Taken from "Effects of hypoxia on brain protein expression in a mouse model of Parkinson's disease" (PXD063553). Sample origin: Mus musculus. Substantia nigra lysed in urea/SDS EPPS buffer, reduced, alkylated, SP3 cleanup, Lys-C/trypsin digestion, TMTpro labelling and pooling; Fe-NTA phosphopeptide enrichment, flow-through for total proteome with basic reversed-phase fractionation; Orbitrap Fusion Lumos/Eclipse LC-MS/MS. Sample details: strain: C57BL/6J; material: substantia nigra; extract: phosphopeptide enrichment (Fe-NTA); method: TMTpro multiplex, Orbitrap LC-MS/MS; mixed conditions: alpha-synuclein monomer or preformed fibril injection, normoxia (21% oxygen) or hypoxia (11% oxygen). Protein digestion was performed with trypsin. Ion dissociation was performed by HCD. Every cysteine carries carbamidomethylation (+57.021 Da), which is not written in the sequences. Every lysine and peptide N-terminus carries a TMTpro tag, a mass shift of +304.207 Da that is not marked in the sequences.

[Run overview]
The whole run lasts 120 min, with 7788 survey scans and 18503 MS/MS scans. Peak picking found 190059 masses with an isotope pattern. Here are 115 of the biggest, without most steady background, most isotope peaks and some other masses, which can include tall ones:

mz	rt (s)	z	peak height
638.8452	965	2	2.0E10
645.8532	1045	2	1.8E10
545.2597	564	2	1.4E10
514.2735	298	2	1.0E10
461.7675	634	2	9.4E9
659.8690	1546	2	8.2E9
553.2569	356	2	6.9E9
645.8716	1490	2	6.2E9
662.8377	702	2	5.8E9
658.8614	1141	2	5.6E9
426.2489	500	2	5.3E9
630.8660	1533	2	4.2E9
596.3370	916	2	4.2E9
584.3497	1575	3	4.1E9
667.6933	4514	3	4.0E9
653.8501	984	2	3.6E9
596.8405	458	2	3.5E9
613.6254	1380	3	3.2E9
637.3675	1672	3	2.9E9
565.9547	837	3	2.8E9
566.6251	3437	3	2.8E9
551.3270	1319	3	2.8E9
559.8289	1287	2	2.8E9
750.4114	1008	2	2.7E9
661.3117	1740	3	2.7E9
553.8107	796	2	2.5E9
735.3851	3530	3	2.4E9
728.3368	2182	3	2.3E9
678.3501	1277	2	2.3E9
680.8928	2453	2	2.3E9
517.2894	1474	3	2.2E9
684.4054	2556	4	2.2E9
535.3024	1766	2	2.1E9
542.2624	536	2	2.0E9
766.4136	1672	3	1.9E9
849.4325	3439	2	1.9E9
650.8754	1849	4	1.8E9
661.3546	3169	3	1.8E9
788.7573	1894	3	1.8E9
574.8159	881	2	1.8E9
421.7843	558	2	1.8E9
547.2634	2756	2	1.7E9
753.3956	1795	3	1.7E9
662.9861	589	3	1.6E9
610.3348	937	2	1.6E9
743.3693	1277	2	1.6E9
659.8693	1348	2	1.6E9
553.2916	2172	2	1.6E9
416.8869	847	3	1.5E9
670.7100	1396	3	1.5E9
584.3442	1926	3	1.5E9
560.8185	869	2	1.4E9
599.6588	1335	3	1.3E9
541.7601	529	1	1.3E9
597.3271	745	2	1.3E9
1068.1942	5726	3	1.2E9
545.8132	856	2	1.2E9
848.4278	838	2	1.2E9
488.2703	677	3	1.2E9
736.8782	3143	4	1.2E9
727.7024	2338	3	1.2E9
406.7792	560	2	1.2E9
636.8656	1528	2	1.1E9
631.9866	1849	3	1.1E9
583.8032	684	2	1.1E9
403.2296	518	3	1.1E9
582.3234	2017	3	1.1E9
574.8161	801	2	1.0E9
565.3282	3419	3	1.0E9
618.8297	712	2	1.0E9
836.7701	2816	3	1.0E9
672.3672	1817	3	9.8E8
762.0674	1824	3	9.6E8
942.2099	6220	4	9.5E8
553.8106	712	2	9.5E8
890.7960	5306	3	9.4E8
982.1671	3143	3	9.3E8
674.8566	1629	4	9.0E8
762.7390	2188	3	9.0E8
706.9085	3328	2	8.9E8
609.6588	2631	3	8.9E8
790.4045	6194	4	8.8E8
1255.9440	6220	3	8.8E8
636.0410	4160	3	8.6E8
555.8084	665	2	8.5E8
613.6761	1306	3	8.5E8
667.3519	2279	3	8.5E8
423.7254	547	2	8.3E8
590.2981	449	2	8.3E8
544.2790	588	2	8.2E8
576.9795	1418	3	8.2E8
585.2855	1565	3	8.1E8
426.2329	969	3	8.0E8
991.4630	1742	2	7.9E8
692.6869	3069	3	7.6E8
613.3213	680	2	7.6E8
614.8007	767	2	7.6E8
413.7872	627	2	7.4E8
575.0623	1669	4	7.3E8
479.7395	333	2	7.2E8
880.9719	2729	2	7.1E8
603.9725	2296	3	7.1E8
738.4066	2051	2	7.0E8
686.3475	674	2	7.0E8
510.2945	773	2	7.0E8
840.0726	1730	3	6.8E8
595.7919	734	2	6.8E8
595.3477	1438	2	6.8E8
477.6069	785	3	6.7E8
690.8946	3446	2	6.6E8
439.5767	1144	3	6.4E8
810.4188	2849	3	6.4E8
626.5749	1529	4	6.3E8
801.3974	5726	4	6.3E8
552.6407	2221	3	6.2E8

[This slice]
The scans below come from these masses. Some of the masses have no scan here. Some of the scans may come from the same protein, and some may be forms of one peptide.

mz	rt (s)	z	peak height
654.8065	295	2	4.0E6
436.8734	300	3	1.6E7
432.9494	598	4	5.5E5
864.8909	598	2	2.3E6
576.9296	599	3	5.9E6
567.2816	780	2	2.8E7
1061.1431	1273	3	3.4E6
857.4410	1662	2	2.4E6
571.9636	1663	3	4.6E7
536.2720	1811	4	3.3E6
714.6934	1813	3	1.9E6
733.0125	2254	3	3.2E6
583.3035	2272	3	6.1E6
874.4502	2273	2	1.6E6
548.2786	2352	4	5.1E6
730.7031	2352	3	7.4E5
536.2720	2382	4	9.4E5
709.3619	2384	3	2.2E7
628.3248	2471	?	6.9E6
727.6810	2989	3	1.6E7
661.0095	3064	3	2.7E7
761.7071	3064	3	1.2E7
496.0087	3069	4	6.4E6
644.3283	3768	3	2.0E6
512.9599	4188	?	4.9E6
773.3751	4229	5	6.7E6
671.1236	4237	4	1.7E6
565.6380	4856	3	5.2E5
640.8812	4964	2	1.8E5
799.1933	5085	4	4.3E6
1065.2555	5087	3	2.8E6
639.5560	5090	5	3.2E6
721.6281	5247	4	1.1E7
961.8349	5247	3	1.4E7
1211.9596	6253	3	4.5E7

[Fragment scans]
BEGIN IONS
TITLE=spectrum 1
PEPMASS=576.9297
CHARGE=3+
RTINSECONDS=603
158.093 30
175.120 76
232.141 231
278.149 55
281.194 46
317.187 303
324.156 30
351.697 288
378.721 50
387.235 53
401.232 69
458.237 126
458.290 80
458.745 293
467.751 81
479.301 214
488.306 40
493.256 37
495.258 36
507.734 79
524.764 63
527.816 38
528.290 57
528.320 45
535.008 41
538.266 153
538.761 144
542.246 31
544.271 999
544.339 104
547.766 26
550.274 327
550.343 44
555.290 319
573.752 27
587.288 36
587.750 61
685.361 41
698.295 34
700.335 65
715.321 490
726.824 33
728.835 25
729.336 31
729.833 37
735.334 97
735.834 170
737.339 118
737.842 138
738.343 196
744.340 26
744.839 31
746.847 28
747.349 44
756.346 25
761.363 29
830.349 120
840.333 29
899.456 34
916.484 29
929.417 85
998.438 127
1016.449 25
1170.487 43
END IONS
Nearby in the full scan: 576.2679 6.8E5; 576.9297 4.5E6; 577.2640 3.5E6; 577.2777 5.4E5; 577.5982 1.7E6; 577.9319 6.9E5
Match: RGDS[+79.9663]VDCPPEGR (prob. 0.99)
Labelled peaks:
- 158.093: y1-NH3
- 175.120: y1
- 232.141: y2
- 278.149: y5 2+
- 317.187: b3 2+
- 324.156: internal PPE
- 351.697: b4-H3PO4 2+
- 401.232: b5-H3PO4 2+
- 458.237: y4
- 458.745: b6-H3PO4 2+
- 507.734: b6 2+
- 538.266: y5-NH3
- 538.761: b7-H3PO4 2+
- 544.271: p-H3PO4 3+
- 555.290: y5
- 587.288: b8-H3PO4 2+
- 587.750: b7 2+
- 698.295: y6-NH3
- 700.335: b10-H3PO4 2+
- 715.321: y6
- 830.349: y7
- 916.484: b6-H3PO4
- 929.417: y8
- 998.438: y9-H3PO4
- 1170.487: y11-H3PO4

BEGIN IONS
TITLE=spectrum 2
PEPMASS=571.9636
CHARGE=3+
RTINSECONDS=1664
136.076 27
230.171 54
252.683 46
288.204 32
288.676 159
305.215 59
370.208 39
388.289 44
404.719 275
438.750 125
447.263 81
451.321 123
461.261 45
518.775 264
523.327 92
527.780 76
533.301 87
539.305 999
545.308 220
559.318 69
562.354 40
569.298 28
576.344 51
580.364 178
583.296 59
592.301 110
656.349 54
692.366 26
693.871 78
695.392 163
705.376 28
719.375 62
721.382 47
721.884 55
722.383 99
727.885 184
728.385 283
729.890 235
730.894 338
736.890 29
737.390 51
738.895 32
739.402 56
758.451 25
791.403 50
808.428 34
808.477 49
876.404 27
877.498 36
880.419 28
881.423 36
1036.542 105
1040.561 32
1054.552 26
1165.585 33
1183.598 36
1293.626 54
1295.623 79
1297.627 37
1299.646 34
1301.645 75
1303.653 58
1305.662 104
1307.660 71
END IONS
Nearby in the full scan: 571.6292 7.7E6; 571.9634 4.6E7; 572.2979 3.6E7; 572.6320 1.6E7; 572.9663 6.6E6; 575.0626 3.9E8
Match: RDYS[+79.9663]IDEK (prob. 0.99)
Labelled peaks:
- 136.076: imm Y
- 288.676: b2 2+
- 305.215: whole tag
- 370.208: b3 2+
- 404.719: b4-H3PO4 2+
- 451.321: y1
- 461.261: b5-H3PO4 2+
- 518.775: b6-H3PO4 2+
- 539.305: p-H3PO4 3+
- 559.318: b2-NH3
- 562.354: y2-H2O
- 576.344: b2
- 580.364: y2
- 583.296: b7-H3PO4 2+
- 695.392: y3
- 722.383: b3-NH3
- 739.402: b3
- 808.428: b4-H3PO4
- 808.477: y4
- 877.498: y5-H3PO4
- 1036.542: b6-H3PO4
- 1040.561: y6-H3PO4
- 1165.585: b7-H3PO4

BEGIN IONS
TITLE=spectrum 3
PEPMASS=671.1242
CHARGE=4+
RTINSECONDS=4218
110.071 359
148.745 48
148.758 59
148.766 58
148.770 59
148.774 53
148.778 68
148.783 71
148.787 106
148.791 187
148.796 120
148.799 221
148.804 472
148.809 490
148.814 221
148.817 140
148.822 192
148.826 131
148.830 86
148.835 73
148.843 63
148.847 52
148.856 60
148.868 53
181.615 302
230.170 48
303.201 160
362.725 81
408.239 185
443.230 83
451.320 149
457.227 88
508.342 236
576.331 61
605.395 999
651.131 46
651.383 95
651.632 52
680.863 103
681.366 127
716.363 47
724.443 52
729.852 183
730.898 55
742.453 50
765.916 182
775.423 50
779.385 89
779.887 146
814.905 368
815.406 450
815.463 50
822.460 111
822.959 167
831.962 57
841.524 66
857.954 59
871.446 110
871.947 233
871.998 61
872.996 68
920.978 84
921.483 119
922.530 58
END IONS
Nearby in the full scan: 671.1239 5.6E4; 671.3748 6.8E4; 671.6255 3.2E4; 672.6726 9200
Match: GVDRT[+79.9663]PYLGDVAIVVHPGK (prob. 0.99)
Labelled peaks:
- 110.071: imm H
- 303.201: y3 2+
- 408.239: b5-H3PO4 2+
- 451.320: y1
- 457.227: b5 2+
- 508.342: y2
- 576.331: b3
- 605.395: y3
- 680.863: b10-H3PO4 2+
- 681.366: b10-H3PO4 2+ iso1
- 724.443: y4-H2O
- 729.852: b10 2+
- 742.453: y4
- 765.916: b12-H3PO4 2+
- 779.385: b11 2+
- 779.887: b11 2+ iso1
- 814.905: b12 2+
- 815.406: b12 2+ iso1
- 815.463: b5-H3PO4
- 822.460: b13-H3PO4 2+
- 822.959: b13-H3PO4 2+ iso1
- 841.524: y5
- 871.446: b13 2+
- 871.998: b14-H3PO4 2+
- 920.978: b14 2+
- 921.483: b14 2+ iso1

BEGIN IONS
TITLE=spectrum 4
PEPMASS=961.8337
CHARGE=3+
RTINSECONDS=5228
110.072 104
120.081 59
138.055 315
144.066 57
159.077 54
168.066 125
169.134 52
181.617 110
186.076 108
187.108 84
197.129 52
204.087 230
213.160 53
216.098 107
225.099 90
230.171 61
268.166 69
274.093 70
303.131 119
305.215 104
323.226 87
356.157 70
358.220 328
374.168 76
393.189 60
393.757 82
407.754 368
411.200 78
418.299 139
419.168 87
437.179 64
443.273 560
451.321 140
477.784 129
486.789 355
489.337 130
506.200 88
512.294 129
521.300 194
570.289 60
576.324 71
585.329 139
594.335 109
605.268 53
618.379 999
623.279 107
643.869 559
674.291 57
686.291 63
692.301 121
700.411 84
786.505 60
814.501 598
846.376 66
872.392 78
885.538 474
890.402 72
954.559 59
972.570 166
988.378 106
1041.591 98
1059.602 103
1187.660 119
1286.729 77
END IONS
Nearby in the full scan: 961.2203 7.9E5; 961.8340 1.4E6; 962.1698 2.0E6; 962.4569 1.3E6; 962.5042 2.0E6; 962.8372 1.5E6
Match: LAEPVASSQVLIVAAAAPTS[+79.9663]PDHSPA (prob. 0.98)
Labelled peaks:
- 110.072: imm H
- 187.108: y2
- 268.166: internal PVA
- 303.131: internal SSQ
- 305.215: whole tag
- 374.168: internal ASSQ
- 393.189: y4-H2O
- 411.200: y4
- 418.299: b1
- 437.179: internal PDHS
- 489.337: b2
- 570.289: internal PVASSQ
- 605.268: y6-H2O
- 618.379: b3
- 623.279: y6
- 692.301: y7-H3PO4
- 786.505: a5
- 814.501: b5
- 885.538: b6
- 890.402: y9-H3PO4
- 954.559: b7-H2O
- 972.570: b7
- 988.378: y9
- 1041.591: b8-H2O
- 1059.602: b8
- 1187.660: b9
- 1286.729: b10

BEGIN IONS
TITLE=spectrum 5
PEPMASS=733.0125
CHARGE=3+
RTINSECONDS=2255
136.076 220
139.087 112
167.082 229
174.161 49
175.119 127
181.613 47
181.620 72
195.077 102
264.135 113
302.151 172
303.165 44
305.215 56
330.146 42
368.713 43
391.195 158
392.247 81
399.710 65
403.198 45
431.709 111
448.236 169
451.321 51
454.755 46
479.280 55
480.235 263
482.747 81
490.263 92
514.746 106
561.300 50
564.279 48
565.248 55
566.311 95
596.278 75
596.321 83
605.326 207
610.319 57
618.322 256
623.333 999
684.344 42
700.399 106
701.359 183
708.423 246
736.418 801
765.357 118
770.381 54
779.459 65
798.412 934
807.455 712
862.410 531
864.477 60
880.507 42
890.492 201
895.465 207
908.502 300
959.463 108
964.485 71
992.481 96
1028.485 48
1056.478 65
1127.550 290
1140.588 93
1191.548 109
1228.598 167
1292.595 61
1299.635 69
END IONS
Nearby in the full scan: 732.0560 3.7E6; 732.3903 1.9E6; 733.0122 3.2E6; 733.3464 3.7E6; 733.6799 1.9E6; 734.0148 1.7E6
Match: SSSGLATYS[+79.9663]PPM[+15.9949]GAVSER (prob. 0.99)
Labelled peaks:
- 136.076: imm Y
- 175.119: y1
- 305.215: whole tag
- 391.195: y3
- 392.247: b1
- 399.710: y8-CH4SO 2+
- 431.709: y8 2+
- 448.236: y9-CH4SO 2+
- 479.280: b2
- 480.235: y9 2+
- 490.263: y4
- 514.746: y10-H3PO4 2+
- 561.300: y5
- 566.311: b3
- 596.278: y11-H3PO4 2+
- 605.326: b4-H2O
- 618.322: y6
- 623.333: b4
- 701.359: y7-CH4SO
- 708.423: a5
- 736.418: b5
- 765.357: y7
- 779.459: a6
- 798.412: y8-CH4SO
- 807.455: b6
- 862.410: y8
- 880.507: a7
- 890.492: b7-H2O
- 895.465: y9-CH4SO
- 908.502: b7
- 959.463: y9
- 1028.485: y10-H3PO4
- 1140.588: b9-H3PO4
- 1191.548: y11-H3PO4
- 1292.595: y12-H3PO4

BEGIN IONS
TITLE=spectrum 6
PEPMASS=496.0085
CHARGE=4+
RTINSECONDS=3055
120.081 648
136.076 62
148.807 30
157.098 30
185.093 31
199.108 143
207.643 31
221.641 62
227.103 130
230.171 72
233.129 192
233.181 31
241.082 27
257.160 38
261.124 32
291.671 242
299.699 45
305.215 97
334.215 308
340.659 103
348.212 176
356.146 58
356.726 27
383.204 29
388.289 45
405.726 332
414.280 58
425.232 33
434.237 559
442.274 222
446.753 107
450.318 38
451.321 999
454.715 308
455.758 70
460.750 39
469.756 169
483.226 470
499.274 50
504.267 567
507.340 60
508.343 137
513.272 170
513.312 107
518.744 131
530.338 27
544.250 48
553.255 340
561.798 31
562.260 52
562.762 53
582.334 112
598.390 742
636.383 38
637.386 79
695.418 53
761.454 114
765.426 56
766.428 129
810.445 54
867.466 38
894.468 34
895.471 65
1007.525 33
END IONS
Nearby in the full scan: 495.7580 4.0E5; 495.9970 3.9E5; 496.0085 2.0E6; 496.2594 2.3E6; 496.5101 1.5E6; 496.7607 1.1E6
Match: HAS[+79.9663]LDGASPYFK (prob. 0.99)
Labelled peaks:
- 120.081: imm F
- 136.076: imm Y
- 157.098: internal SP-CO
- 185.093: internal SP
- 221.641: b1 2+
- 233.129: internal PY-CO
- 257.160: b2 2+
- 261.124: internal PY
- 291.671: b3-H3PO4 2+
- 299.699: y2 2+
- 305.215: whole tag
- 340.659: b3 2+
- 348.212: b4-H3PO4 2+
- 405.726: b5-H3PO4 2+
- 414.280: a1
- 434.237: b6-H3PO4 2+
- 442.274: b1
- 451.321: y1
- 454.715: b5 2+
- 469.756: b7-H3PO4 2+
- 483.226: b6 2+
- 513.272: b8-H3PO4 2+
- 513.312: b2
- 518.744: b7 2+
- 553.255: b8-H2O 2+
- 561.798: b9-H3PO4 2+
- 562.260: b8 2+
- 562.762: b8 2+ iso1
- 582.334: b3-H3PO4
- 598.390: y2
- 695.418: b4-H3PO4
- 761.454: y3
- 810.445: b5-H3PO4
- 867.466: b6-H3PO4

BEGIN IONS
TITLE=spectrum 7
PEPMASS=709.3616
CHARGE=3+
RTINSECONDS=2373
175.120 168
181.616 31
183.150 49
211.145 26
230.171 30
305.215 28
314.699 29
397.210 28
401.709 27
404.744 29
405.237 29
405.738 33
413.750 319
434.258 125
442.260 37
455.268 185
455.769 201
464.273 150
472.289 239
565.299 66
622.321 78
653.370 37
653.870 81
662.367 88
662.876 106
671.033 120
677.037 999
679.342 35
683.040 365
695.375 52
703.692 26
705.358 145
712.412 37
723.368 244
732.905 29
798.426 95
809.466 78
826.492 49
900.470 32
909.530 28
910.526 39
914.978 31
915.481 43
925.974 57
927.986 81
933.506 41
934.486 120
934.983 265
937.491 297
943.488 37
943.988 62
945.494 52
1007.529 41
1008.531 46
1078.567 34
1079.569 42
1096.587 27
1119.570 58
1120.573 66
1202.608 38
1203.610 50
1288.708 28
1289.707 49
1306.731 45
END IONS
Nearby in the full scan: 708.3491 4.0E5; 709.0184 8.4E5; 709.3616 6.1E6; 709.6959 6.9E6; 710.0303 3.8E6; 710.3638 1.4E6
Match: EMGTPLADT[+79.9663]PTRPVTR (prob. 0.95)
Labelled peaks:
- 175.120: y1
- 305.215: whole tag
- 314.699: y5 2+
- 397.210: internal PLAD
- 404.744: y7-H2O 2+
- 405.237: y7-NH3 2+
- 413.750: y7 2+
- 434.258: b1
- 472.289: y4
- 565.299: b2
- 622.321: b3
- 653.370: y12-H3PO4 2+
- 695.375: a4
- 703.692: p-NH3 3+
- 705.358: b4-H2O
- 712.412: y6-NH3
- 723.368: b4
- 809.466: y7-NH3
- 826.492: y7
- 909.530: y8-H3PO4
- 933.506: b6
- 1119.570: b8
- 1120.573: b8 iso1
- 1202.608: b9-H3PO4
- 1203.610: b9-H3PO4 iso1

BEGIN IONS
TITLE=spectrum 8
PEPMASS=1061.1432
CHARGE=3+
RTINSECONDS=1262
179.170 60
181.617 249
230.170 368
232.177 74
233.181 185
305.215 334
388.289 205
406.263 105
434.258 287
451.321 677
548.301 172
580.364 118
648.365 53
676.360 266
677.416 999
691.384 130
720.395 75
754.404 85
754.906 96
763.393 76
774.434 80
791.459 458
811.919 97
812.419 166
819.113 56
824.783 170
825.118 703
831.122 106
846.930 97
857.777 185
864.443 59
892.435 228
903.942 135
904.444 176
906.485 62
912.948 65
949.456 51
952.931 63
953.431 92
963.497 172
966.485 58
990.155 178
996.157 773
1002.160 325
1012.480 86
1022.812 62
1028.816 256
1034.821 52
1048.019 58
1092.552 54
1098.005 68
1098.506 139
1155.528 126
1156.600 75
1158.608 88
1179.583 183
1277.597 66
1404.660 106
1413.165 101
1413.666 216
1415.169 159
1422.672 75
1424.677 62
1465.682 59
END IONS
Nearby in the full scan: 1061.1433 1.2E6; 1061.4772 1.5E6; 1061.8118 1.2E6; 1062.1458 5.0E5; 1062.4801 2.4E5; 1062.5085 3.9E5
Match: ENQSEGKGS[+79.9663]DS[+79.9663]DSEGDNPEK (prob. 0.90); alternatively ENQSEGKGS[+79.9663]DSDS[+79.9663]EGDNPEK (prob. 0.10)
The peaks do not settle the modification site.
Labelled peaks for the leading candidate:
- 305.215: whole tag
- 406.263: a1
- 434.258: b1
- 451.321: y1
- 548.301: b2
- 580.364: y2
- 648.365: a3
- 676.360: b3
- 677.416: y3
- 691.384: b7 2+
- 754.404: b9-H3PO4 2+
- 754.906: b9-H3PO4 2+ iso1
- 763.393: b4
- 774.434: y4-NH3
- 791.459: y4
- 811.919: b10-H3PO4 2+
- 812.419: b10-H3PO4 2+ iso1
- 864.443: a5
- 892.435: b5
- 906.485: y5
- 949.456: b6
- 952.931: b12-H3PO4 2+
- 953.431: b12-H3PO4 2+ iso1
- 1092.552: y7
- 1179.583: y8

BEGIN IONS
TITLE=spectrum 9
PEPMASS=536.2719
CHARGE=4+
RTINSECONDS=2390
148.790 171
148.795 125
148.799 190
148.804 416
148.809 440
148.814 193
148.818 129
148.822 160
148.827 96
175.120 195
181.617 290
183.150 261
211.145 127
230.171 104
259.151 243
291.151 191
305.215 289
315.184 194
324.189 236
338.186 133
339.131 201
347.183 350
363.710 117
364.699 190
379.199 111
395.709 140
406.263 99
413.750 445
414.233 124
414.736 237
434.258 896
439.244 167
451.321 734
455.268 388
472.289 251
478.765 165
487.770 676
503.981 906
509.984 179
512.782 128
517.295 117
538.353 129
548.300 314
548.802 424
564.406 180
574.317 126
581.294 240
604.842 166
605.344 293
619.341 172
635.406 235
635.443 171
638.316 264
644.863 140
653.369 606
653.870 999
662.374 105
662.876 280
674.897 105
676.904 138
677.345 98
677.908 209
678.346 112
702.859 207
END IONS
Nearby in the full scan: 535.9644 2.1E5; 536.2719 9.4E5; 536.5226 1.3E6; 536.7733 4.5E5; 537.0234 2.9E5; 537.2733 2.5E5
Relative to scan 7, this peptide measures about 16.00 Da heavier. Recurring here: scan 7's b1, y1, y4 and y7 2+. Shifted by that mass: scan 7's b2 to 581.294, b3 to 638.316.
Match: EM[+15.9949]GTPLADT[+79.9663]PTRPVTR (prob. 0.98)
Labelled peaks:
- 175.120: y1
- 305.215: whole tag
- 406.263: a1
- 413.750: y7 2+
- 434.258: b1
- 472.289: y4
- 512.782: y9-H3PO4 2+
- 517.295: b2-CH4SO
- 548.300: y10-H3PO4 2+
- 548.802: y10-H3PO4 2+ iso1
- 574.317: b3-CH4SO
- 581.294: b2
- 604.842: y11-H3PO4 2+
- 638.316: b3
- 653.369: y12-H3PO4 2+

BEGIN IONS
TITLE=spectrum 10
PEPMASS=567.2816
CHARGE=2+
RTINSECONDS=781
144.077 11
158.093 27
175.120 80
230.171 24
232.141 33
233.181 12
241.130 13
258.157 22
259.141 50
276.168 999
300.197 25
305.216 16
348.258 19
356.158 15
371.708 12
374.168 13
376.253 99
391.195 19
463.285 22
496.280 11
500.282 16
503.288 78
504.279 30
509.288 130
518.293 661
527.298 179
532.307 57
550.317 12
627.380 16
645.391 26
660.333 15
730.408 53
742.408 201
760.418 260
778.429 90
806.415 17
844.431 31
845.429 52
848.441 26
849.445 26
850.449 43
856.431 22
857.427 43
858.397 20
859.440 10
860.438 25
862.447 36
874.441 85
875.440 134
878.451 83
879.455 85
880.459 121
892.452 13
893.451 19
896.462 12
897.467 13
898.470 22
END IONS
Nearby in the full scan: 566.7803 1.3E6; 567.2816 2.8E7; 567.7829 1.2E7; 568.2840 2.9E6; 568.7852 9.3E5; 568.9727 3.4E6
Match: ASS[+79.9663]LDTR (prob. 0.95)
Labelled peaks:
- 158.093: y1-NH3
- 175.120: y1
- 258.157: y2-H2O
- 259.141: y2-NH3
- 276.168: y2
- 305.216: whole tag
- 348.258: a1
- 374.168: y3-NH3
- 376.253: b1
- 391.195: y3
- 463.285: b2
- 504.279: y4
- 518.293: p-H3PO4 2+
- 532.307: b3-H3PO4
- 645.391: b4-H3PO4
- 660.333: y6-H3PO4
- 760.418: b5-H3PO4
- 858.397: b5

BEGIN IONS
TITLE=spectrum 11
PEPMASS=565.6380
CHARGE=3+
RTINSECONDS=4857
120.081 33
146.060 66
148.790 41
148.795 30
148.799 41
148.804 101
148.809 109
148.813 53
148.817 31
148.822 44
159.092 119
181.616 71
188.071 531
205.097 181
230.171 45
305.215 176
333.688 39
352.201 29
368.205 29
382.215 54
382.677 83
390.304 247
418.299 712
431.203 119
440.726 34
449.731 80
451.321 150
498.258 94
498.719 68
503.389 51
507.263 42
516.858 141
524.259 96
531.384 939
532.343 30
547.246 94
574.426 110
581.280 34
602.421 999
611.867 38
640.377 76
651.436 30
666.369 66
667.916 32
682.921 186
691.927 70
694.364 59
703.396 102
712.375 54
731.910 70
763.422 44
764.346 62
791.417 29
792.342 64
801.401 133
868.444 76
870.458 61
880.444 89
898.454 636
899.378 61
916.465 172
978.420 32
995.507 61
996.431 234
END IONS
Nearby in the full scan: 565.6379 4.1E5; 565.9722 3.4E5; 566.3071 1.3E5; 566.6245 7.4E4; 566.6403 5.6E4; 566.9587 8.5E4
Match: ILAPPGGRSS[+79.9663]GIW (prob. 0.55); alternatively ILAPPGGRS[+79.9663]SGIW (prob. 0.40)
The peaks do not settle the modification site.
Labelled peaks for the leading candidate:
- 159.092: imm W
- 205.097: y1
- 305.215: whole tag
- 368.205: internal PGGR
- 390.304: a1
- 418.299: b1
- 449.731: y9-H3PO4 2+
- 498.258: y10-H3PO4 2+
- 498.719: y9 2+
- 503.389: a2
- 531.384: b2
- 547.246: y10 2+
- 574.426: a3
- 602.421: b3
- 611.867: b10-H3PO4 2+
- 640.377: b11-H3PO4 2+
- 801.401: y8-H3PO4
- 898.454: y9-H3PO4
- 899.378: y8
- 978.420: y9-H2O
- 995.507: y10-H3PO4
- 996.431: y9

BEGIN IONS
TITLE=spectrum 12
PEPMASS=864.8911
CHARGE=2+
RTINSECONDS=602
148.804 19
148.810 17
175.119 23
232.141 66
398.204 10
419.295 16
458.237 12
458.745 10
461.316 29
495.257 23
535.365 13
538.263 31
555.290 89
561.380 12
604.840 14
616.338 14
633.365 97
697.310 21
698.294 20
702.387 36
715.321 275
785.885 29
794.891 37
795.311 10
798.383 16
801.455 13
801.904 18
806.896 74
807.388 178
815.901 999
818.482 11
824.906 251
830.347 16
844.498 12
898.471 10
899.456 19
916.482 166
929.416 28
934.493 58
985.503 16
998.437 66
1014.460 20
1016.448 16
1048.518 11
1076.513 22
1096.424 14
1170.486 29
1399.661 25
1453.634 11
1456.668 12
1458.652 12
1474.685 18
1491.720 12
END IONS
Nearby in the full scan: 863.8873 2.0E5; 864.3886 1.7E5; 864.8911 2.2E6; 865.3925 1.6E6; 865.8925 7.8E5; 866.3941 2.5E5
The same neutral mass as scan 1, in a different charge state and at about the same time. The peaks in common include that scan's y1, y2, y4, y5, y6, y7 and y8.
Match: RGDS[+79.9663]VDCPPEGR (prob. 0.99)
Labelled peaks:
- 175.119: y1
- 232.141: y2
- 458.237: y4
- 458.745: b6-H3PO4 2+
- 461.316: b1
- 538.263: y5-NH3
- 555.290: y5
- 616.338: b3-NH3
- 633.365: b3
- 697.310: y6-H2O
- 698.294: y6-NH3
- 702.387: b4-H3PO4
- 715.321: y6
- 801.455: b5-H3PO4
- 815.901: p-H3PO4 2+
- 830.347: y7
- 916.482: b6-H3PO4
- 929.416: y8
- 998.437: y9-H3PO4
- 1014.460: b6
- 1076.513: b7-H3PO4
- 1096.424: y9
- 1170.486: y11-H3PO4
- 1399.661: b10-H3PO4

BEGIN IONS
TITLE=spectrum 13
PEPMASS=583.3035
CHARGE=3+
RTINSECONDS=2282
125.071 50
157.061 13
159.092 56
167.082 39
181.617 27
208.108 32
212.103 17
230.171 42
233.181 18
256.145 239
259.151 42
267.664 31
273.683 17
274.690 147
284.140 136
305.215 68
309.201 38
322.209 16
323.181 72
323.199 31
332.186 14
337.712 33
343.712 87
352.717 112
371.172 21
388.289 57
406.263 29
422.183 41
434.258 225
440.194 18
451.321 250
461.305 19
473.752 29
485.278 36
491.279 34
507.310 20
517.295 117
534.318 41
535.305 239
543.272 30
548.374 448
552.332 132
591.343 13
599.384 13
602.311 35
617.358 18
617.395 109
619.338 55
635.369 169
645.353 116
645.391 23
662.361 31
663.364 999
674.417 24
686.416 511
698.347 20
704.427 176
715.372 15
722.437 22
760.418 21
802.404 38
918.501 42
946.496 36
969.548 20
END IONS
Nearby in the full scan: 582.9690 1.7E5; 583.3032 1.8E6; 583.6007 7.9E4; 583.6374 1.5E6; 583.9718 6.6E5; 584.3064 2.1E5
Match: ETQPWSS[+79.9663]PK (prob. 0.99)
Labelled peaks:
- 159.092: imm W
- 256.145: internal PW-CO
- 274.690: y2 2+
- 284.140: internal PW
- 305.215: whole tag
- 309.201: y3-H3PO4 2+
- 352.717: y4-H3PO4 2+
- 371.172: internal PWS
- 406.263: a1
- 434.258: b1
- 451.321: y1
- 507.310: a2
- 517.295: b2-H2O
- 535.305: b2
- 543.272: y6 2+
- 548.374: y2
- 617.395: y3-H3PO4
- 635.369: a3
- 645.353: b3-H2O
- 663.364: b3
- 698.347: y3-NH3
- 704.427: y4-H3PO4
- 715.372: y3
- 760.418: b4
- 802.404: y4
- 918.501: a5
- 946.496: b5

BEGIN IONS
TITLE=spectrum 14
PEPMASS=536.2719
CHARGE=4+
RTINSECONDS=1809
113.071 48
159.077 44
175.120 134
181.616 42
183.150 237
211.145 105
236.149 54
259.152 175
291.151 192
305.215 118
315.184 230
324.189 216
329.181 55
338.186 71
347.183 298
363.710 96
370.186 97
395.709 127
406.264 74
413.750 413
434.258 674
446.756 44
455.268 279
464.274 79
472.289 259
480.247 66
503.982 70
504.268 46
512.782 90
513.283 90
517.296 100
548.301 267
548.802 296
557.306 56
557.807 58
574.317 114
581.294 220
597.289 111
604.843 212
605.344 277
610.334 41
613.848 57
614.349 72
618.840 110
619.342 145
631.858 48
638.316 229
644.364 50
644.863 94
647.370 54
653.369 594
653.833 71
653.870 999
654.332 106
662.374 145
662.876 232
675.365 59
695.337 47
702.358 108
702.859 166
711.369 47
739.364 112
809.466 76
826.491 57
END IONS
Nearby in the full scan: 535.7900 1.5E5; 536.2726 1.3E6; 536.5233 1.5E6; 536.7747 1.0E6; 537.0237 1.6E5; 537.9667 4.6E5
The same precursor as scan 9, but 10 min earlier. Shared peaks include scan 9's b1, b2, b3, y1, y4 and y7 2+.
Match: EM[+15.9949]GTPLADT[+79.9663]PTRPVTR (prob. 0.99)
Labelled peaks:
- 175.120: y1
- 305.215: whole tag
- 406.264: a1
- 413.750: y7 2+
- 434.258: b1
- 472.289: y4
- 512.782: y9-H3PO4 2+
- 513.283: y9-H3PO4 2+ iso1
- 517.296: b2-CH4SO
- 548.301: y10-H3PO4 2+
- 548.802: y10-H3PO4 2+ iso1
- 574.317: b3-CH4SO
- 581.294: b2
- 597.289: y10 2+
- 604.843: y11-H3PO4 2+
- 605.344: y11-H3PO4 2+ iso1
- 638.316: b3
- 653.369: y12-H3PO4 2+
- 653.833: y11 2+
- 654.332: y11 2+ iso1
- 675.365: b4-CH4SO
- 702.358: y12 2+
- 702.859: y12 2+ iso1
- 711.369: a4
- 739.364: b4
- 809.466: y7-NH3
- 826.491: y7

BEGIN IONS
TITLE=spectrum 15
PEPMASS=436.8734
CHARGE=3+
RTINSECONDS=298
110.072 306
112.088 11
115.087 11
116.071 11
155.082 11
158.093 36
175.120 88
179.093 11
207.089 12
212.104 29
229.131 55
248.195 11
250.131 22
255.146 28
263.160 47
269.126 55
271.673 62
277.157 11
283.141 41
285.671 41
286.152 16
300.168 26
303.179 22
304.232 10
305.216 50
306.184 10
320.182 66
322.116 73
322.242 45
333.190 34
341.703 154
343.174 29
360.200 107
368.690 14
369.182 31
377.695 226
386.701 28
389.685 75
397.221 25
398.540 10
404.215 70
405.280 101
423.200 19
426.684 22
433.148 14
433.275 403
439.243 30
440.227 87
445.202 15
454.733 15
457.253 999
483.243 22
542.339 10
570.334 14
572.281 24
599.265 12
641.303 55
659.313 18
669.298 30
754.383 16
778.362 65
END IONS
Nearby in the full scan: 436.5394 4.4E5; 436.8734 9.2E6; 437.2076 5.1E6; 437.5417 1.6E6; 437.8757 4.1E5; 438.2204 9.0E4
Match: QHS[+79.9663]DPGGAR (prob. 0.99)
Labelled peaks:
- 110.072: imm H
- 112.088: imm R-NH3
- 155.082: internal PG
- 158.093: y1-NH3
- 175.120: y1
- 212.104: internal PGG
- 229.131: y5 2+
- 277.157: b2-NH3 2+
- 283.141: internal PGGA
- 285.671: b2 2+
- 286.152: y3-NH3
- 303.179: y3
- 305.216: whole tag
- 320.182: b3-H3PO4 2+
- 343.174: y4-NH3
- 360.200: y4
- 377.695: b4-H3PO4 2+
- 389.685: y8-H3PO4 2+
- 404.215: p-H3PO4 3+
- 405.280: a1
- 426.684: b4 2+
- 433.275: b1
- 440.227: y5-NH3
- 454.733: b6-H3PO4 2+
- 457.253: y5
- 483.243: b7-H3PO4 2+
- 542.339: a2
- 570.334: b2
- 572.281: y6
- 641.303: y7-H3PO4
- 754.383: b4-H3PO4
- 778.362: y8-H3PO4

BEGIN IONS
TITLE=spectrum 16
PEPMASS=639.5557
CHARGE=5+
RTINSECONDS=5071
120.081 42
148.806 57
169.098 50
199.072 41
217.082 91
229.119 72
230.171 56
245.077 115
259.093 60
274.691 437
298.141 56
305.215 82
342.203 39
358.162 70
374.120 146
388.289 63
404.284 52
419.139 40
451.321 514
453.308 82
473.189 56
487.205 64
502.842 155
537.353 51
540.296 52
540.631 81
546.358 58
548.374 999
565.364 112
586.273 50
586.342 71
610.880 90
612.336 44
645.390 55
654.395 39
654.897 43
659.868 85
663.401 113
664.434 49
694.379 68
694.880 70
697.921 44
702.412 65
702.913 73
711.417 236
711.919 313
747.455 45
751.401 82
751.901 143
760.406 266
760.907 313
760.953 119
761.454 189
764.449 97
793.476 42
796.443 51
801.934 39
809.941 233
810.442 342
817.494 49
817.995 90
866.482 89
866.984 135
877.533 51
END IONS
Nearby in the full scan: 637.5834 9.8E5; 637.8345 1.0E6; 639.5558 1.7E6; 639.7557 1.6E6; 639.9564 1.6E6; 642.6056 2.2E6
Match: KVS[+79.9663]VSESNVLLDEEVLTDPK (prob. 0.98)
Labelled peaks:
- 199.072: internal SE-H2O
- 217.082: internal SE
- 229.119: internal LD
- 245.077: internal DE
- 259.093: internal EE
- 274.691: y2 2+
- 305.215: whole tag
- 342.203: internal LLD
- 358.162: internal LDE
- 374.120: internal DEE
- 451.321: y1
- 453.308: b3-H3PO4 2+
- 473.189: internal DEEV
- 487.205: internal LDEE
- 502.842: b4-H3PO4 2+
- 546.358: b5-H3PO4 2+
- 548.374: y2
- 586.342: b5-H2O 2+
- 610.880: b6-H3PO4 2+
- 645.390: y3-H2O
- 654.395: b7-H3PO4 2+
- 654.897: b7-H3PO4 2+ iso1
- 659.868: b6 2+
- 663.401: y3
- 694.379: b7-H2O 2+
- 694.880: b7-H2O 2+ iso1
- 711.417: b8-H3PO4 2+
- 711.919: b8-H3PO4 2+ iso1
- 751.401: b8-H2O 2+
- 751.901: b8-H2O 2+ iso1
- 760.406: b8 2+
- 760.907: b8 2+ iso1
- 760.953: b9-H3PO4 2+
- 761.454: b9-H3PO4 2+ iso1
- 764.449: y4
- 809.941: b9 2+
- 810.442: b9 2+ iso1
- 817.494: b10-H3PO4 2+
- 817.995: b10-H3PO4 2+ iso1
- 866.482: b10 2+
- 866.984: b10 2+ iso1
- 877.533: y5

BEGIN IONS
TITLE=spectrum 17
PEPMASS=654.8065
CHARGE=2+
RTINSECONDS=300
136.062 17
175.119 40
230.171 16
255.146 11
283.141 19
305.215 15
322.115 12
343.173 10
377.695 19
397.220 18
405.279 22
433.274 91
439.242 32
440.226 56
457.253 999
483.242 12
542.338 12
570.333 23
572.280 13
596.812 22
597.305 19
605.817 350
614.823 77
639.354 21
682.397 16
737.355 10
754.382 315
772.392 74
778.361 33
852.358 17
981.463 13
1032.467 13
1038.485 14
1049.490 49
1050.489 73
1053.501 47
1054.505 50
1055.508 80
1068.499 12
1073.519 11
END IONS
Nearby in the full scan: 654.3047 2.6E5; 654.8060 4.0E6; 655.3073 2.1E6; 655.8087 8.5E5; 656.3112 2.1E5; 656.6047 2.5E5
Same neutral mass as scan 15, at another charge and at about the same time. The peaks in common include that scan's b1, b2, y1, y5 and y6.
Match: QHS[+79.9663]DPGGAR (prob. 0.99)
Labelled peaks:
- 175.119: y1
- 283.141: internal PGGA
- 305.215: whole tag
- 343.173: y4-NH3
- 377.695: b4-H3PO4 2+
- 405.279: a1
- 433.274: b1
- 440.226: y5-NH3
- 457.253: y5
- 483.242: b7-H3PO4 2+
- 542.338: a2
- 570.333: b2
- 572.280: y6
- 605.817: p-H3PO4 2+
- 639.354: b3-H3PO4
- 754.382: b4-H3PO4
- 778.361: y8-H3PO4
- 852.358: b4

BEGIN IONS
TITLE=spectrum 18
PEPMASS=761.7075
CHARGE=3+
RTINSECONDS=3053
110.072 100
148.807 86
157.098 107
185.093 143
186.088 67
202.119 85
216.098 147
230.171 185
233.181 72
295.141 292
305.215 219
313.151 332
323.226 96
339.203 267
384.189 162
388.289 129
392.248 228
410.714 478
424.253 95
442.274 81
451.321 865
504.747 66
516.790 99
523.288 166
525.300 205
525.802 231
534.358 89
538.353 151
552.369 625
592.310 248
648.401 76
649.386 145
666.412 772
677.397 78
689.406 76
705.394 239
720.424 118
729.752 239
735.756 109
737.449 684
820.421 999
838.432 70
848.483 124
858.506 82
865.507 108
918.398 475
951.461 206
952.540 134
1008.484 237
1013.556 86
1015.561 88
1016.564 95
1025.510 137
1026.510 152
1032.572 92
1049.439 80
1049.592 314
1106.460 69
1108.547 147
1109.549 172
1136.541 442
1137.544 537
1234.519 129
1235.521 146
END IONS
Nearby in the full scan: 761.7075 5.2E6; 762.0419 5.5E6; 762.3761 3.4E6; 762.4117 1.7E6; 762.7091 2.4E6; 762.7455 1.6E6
Match: SMS[+79.9663]LDMGQPSQANTK (prob. 0.99)
Labelled peaks:
- 157.098: internal PS-CO
- 185.093: internal PS
- 186.088: internal GQ
- 216.098: internal SQ
- 295.141: internal QPS-H2O
- 305.215: whole tag
- 313.151: internal QPS
- 384.189: internal PSQA
- 392.248: b1
- 424.253: y5-H2O 2+
- 451.321: y1
- 516.790: y7-NH3 2+
- 523.288: b2
- 525.300: y7 2+
- 525.802: y7 2+ iso1
- 534.358: y2-H2O
- 552.369: y2
- 592.310: b3-H3PO4
- 648.401: y3-H2O
- 649.386: y3-NH3
- 666.412: y3
- 705.394: b4-H3PO4
- 720.424: y4-NH3
- 737.449: y4
- 820.421: b5-H3PO4
- 848.483: y5-NH3
- 865.507: y5
- 918.398: b5
- 951.461: b6-H3PO4
- 952.540: y6
- 1008.484: b7-H3PO4
- 1032.572: y7-NH3
- 1049.439: b6
- 1049.592: y7
- 1106.460: b7
- 1136.541: b8-H3PO4
- 1137.544: b8-H3PO4 iso1
- 1234.519: b8
- 1235.521: b8 iso1

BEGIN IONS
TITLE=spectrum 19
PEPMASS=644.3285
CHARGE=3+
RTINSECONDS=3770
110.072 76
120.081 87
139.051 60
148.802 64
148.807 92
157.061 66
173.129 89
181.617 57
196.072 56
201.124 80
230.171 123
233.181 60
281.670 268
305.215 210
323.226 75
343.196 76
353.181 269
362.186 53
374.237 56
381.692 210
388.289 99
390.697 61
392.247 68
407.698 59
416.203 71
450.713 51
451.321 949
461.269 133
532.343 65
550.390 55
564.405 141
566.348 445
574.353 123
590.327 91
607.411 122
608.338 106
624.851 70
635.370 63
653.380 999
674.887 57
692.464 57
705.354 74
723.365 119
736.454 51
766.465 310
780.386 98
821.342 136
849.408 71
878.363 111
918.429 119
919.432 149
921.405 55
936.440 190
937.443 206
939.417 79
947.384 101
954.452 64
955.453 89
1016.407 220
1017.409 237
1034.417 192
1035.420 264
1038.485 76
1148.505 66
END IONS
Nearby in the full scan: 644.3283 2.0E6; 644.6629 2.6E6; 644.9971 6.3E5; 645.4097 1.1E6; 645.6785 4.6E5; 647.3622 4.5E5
Match: SS[+79.9663]FDGSSLLSDK (prob. 0.90); alternatively S[+79.9663]SFDGSSLLSDK (prob. 0.10)
The peaks do not settle the modification site.
Labelled peaks for the leading candidate:
- 120.081: imm F
- 173.129: internal SL-CO
- 201.124: internal SL
- 305.215: whole tag
- 392.247: b1
- 451.321: y1
- 461.269: b2-H3PO4
- 566.348: y2
- 608.338: b3-H3PO4
- 635.370: y3-H2O
- 653.380: y3
- 723.365: b4-H3PO4
- 766.465: y4
- 780.386: b5-H3PO4
- 821.342: b4
- 878.363: b5
- 947.384: b6-H2O
- 954.452: b7-H3PO4
- 1034.417: b7-H2O

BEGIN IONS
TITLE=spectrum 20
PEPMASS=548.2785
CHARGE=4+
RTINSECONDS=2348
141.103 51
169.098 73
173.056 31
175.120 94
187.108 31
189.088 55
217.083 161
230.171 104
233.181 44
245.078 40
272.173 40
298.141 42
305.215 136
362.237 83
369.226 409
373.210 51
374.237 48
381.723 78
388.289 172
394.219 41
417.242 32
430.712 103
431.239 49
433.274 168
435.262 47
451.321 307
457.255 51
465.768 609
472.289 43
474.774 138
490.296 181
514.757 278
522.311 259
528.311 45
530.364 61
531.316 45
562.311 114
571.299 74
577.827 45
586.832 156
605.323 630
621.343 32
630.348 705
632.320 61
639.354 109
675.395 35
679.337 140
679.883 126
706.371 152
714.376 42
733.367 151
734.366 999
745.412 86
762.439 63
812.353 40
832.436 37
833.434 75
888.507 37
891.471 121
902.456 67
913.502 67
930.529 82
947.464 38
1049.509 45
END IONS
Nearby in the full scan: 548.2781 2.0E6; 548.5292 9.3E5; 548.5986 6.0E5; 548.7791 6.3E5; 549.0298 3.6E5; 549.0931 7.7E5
Match: GAGDEVSELPAPARS[+79.9663]PPR (prob. 0.99)
Labelled peaks:
- 141.103: internal PA-CO
- 169.098: internal PA
- 173.056: internal GD
- 175.120: y1
- 187.108: internal VS
- 189.088: internal SE-CO
- 217.083: internal SE
- 245.078: internal DE
- 272.173: y2
- 305.215: whole tag
- 362.237: b1
- 369.226: y3
- 381.723: y7-H3PO4 2+
- 417.242: y8-H3PO4 2+
- 430.712: y7 2+
- 433.274: b2
- 465.768: y9-H3PO4 2+
- 472.289: b3-H2O
- 490.296: b3
- 514.757: y9 2+
- 522.311: y10-H3PO4 2+
- 571.299: y10 2+
- 586.832: y11-H3PO4 2+
- 605.323: b4
- 630.348: y12-H3PO4 2+
- 679.337: y12 2+
- 679.883: y13-H3PO4 2+
- 706.371: a5
- 734.366: b5
- 762.439: y7-H3PO4
- 833.434: b6
- 902.456: b7-H2O
- 930.529: y9-H3PO4
- 1049.509: b8

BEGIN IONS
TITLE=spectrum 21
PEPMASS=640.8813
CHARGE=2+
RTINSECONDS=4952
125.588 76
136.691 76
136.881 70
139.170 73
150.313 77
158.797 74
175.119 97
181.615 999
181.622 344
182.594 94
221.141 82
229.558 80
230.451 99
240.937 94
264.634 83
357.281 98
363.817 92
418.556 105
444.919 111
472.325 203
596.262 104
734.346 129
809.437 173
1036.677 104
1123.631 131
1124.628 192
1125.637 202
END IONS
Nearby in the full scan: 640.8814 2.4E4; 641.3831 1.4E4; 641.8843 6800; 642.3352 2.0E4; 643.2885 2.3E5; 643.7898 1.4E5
Match: ELFDLALR (prob. 0.50)
Labelled peaks:
- 175.119: y1
- 472.325: y4
- 809.437: b4

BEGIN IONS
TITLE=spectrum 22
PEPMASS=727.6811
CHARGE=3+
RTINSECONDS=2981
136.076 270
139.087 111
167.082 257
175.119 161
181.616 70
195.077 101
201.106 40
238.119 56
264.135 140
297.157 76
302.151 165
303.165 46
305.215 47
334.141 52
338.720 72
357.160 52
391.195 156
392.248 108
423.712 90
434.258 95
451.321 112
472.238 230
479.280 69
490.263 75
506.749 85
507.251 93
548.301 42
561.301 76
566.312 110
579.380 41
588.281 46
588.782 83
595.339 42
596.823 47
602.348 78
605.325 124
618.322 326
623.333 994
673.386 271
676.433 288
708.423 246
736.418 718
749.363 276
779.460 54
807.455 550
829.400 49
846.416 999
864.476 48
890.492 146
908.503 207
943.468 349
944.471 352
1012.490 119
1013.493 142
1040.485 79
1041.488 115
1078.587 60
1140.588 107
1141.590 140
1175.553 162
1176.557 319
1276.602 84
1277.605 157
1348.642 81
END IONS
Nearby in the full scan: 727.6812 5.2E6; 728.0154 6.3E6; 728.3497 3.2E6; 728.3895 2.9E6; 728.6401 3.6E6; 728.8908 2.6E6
Relative to scan 5, this peptide measures about 15.99 Da lighter. The peaks in common include scan 5's b5, b6, b7, y1, y3, y4, y5 and y6. Shifted by that mass, divided by the ion's charge: that scan's y7 to 749.363, y8 to 846.416, y8 2+ to 423.712, y9 to 943.468, y9 2+ to 472.238.
Match: SSSGLATYS[+79.9663]PPMGAVSER (prob. 0.99)
Labelled peaks:
- 136.076: imm Y
- 175.119: y1
- 305.215: whole tag
- 357.160: internal PMGA
- 391.195: y3
- 392.248: b1
- 423.712: y8 2+
- 472.238: y9 2+
- 479.280: b2
- 490.263: y4
- 506.749: y10-H3PO4 2+
- 507.251: y10-H3PO4 2+ iso1
- 548.301: b3-H2O
- 561.301: y5
- 566.312: b3
- 588.281: y11-H3PO4 2+
- 595.339: a4
- 605.325: b4-H2O
- 618.322: y6
- 623.333: b4
- 708.423: a5
- 736.418: b5
- 749.363: y7
- 779.460: a6
- 807.455: b6
- 846.416: y8
- 890.492: b7-H2O
- 908.503: b7
- 943.468: y9
- 944.471: y9 iso1
- 1012.490: y10-H3PO4
- 1013.493: y10-H3PO4 iso1
- 1140.588: b9-H3PO4
- 1141.590: b9-H3PO4 iso1
- 1175.553: y11-H3PO4
- 1276.602: y12-H3PO4

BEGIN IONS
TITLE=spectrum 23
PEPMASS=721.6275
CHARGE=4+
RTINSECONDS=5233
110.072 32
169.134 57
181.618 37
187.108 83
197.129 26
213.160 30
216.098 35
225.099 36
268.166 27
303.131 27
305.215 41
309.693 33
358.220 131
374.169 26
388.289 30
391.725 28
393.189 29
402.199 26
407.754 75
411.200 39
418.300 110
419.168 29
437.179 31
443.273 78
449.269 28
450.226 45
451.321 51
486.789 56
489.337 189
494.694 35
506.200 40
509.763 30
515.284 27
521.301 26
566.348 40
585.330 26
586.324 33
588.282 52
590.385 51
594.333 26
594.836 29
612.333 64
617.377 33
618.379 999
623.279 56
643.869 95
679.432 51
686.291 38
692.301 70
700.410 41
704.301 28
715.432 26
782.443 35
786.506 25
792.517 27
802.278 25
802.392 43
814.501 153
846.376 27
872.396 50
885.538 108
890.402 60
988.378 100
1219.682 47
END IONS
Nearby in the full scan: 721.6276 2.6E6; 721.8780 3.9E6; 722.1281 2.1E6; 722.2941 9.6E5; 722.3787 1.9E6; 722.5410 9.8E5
Same neutral mass as scan 4, in a different charge state and at about the same time. Recurring here: that scan's b2, b3, b5, b6, y2, y4, y6 and y9.
Match: LAEPVASSQVLIVAAAAPTS[+79.9663]PDHSPA (prob. 0.90)
Labelled peaks:
- 110.072: imm H
- 169.134: internal PV-CO
- 187.108: y2
- 197.129: internal PV
- 213.160: internal VL
- 216.098: internal SQ
- 225.099: internal HS
- 268.166: internal PVA
- 303.131: internal SSQ
- 305.215: whole tag
- 374.169: internal ASSQ
- 393.189: y4-H2O
- 402.199: internal SSQV
- 411.200: y4
- 418.300: b1
- 437.179: internal PDHS
- 489.337: b2
- 494.694: y9 2+
- 590.385: a3
- 618.379: b3
- 623.279: y6
- 692.301: y7-H3PO4
- 715.432: b4
- 786.506: a5
- 814.501: b5
- 885.538: b6
- 890.402: y9-H3PO4
- 988.378: y9

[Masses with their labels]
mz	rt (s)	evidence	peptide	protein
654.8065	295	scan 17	QHS[+79.9663]DPGGAR	Cbarp
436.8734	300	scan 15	QHS[+79.9663]DPGGAR	Cbarp
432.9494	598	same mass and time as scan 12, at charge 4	RGDS[+79.9663]VDCPPEGR	Cbarp
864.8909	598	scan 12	RGDS[+79.9663]VDCPPEGR	Cbarp
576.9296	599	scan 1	RGDS[+79.9663]VDCPPEGR	Cbarp
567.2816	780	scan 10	ASS[+79.9663]LDTR	Cbarp
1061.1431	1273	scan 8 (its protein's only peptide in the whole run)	ENQSEGKGS[+79.9663]DS[+79.9663]DSEGDNPEK (site uncertain)	Vps4a (rests on one peptide)
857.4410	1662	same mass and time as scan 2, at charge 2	RDYS[+79.9663]IDEK	Cbarp
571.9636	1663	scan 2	RDYS[+79.9663]IDEK	Cbarp
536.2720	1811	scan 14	EM[+15.9949]GTPLADT[+79.9663]PTRPVTR	Dpysl5
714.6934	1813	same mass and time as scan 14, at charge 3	EM[+15.9949]GTPLADT[+79.9663]PTRPVTR	Dpysl5
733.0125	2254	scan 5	SSSGLATYS[+79.9663]PPM[+15.9949]GAVSER	Nf1
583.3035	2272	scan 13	ETQPWSS[+79.9663]PK	Nf1
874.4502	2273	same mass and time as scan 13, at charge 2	ETQPWSS[+79.9663]PK	Nf1
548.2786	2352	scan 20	GAGDEVSELPAPARS[+79.9663]PPR	Cbarp
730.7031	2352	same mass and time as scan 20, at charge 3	GAGDEVSELPAPARS[+79.9663]PPR	Cbarp
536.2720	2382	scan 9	EM[+15.9949]GTPLADT[+79.9663]PTRPVTR	Dpysl5
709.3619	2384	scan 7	EMGTPLADT[+79.9663]PTRPVTR	Dpysl5
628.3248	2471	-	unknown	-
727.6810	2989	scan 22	SSSGLATYS[+79.9663]PPMGAVSER	Nf1
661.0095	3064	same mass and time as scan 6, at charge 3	HAS[+79.9663]LDGASPYFK	Cbarp
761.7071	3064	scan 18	SMS[+79.9663]LDMGQPSQANTK	Nf1
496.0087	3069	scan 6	HAS[+79.9663]LDGASPYFK	Cbarp
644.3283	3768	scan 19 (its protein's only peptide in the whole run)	SS[+79.9663]FDGSSLLSDK (site uncertain)	Gramd2b (rests on one peptide)
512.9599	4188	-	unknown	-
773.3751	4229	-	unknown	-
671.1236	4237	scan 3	GVDRT[+79.9663]PYLGDVAIVVHPGK	Dpysl5
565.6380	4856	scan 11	ILAPPGGRSS[+79.9663]GIW (site uncertain)	Dpysl5
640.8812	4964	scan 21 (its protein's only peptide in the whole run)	ELFDLALR (uncertain)	Cyfip2, if the peptide is right (rests on one peptide)
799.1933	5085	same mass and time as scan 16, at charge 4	KVS[+79.9663]VSESNVLLDEEVLTDPK	Nf1
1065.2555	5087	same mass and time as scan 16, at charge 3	KVS[+79.9663]VSESNVLLDEEVLTDPK	Nf1
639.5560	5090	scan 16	KVS[+79.9663]VSESNVLLDEEVLTDPK	Nf1
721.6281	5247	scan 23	LAEPVASSQVLIVAAAAPTS[+79.9663]PDHSPA	Cbarp
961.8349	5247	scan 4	LAEPVASSQVLIVAAAAPTS[+79.9663]PDHSPA	Cbarp
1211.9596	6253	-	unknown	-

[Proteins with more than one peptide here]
- Scans 1, 2, 4, 6, 10, 12, 15, 17, 20 and 23: 7 peptides of Voltage-dependent calcium channel beta subunit-associated regulatory protein (Cbarp, Q66L44). These scans cover residues 288-299, 311-317, 506-523, 534-541, 582-590, 607-618 and 673-698 of its 698 residues.
- Scans 3, 7, 9, 11 and 14: 3 peptides of Dihydropyrimidinase-related protein 5 (Dpysl5, Q9EQF6). These scans cover residues 486-504, 506-521 and 552-564 of its 564 residues.
- Scans 5, 13, 16, 18 and 22: 4 peptides of Neurofibromin (Nf1, Q04690). These scans cover residues 858-875, 2492-2500, 2523-2537 and 2597-2616 of its 2841 residues.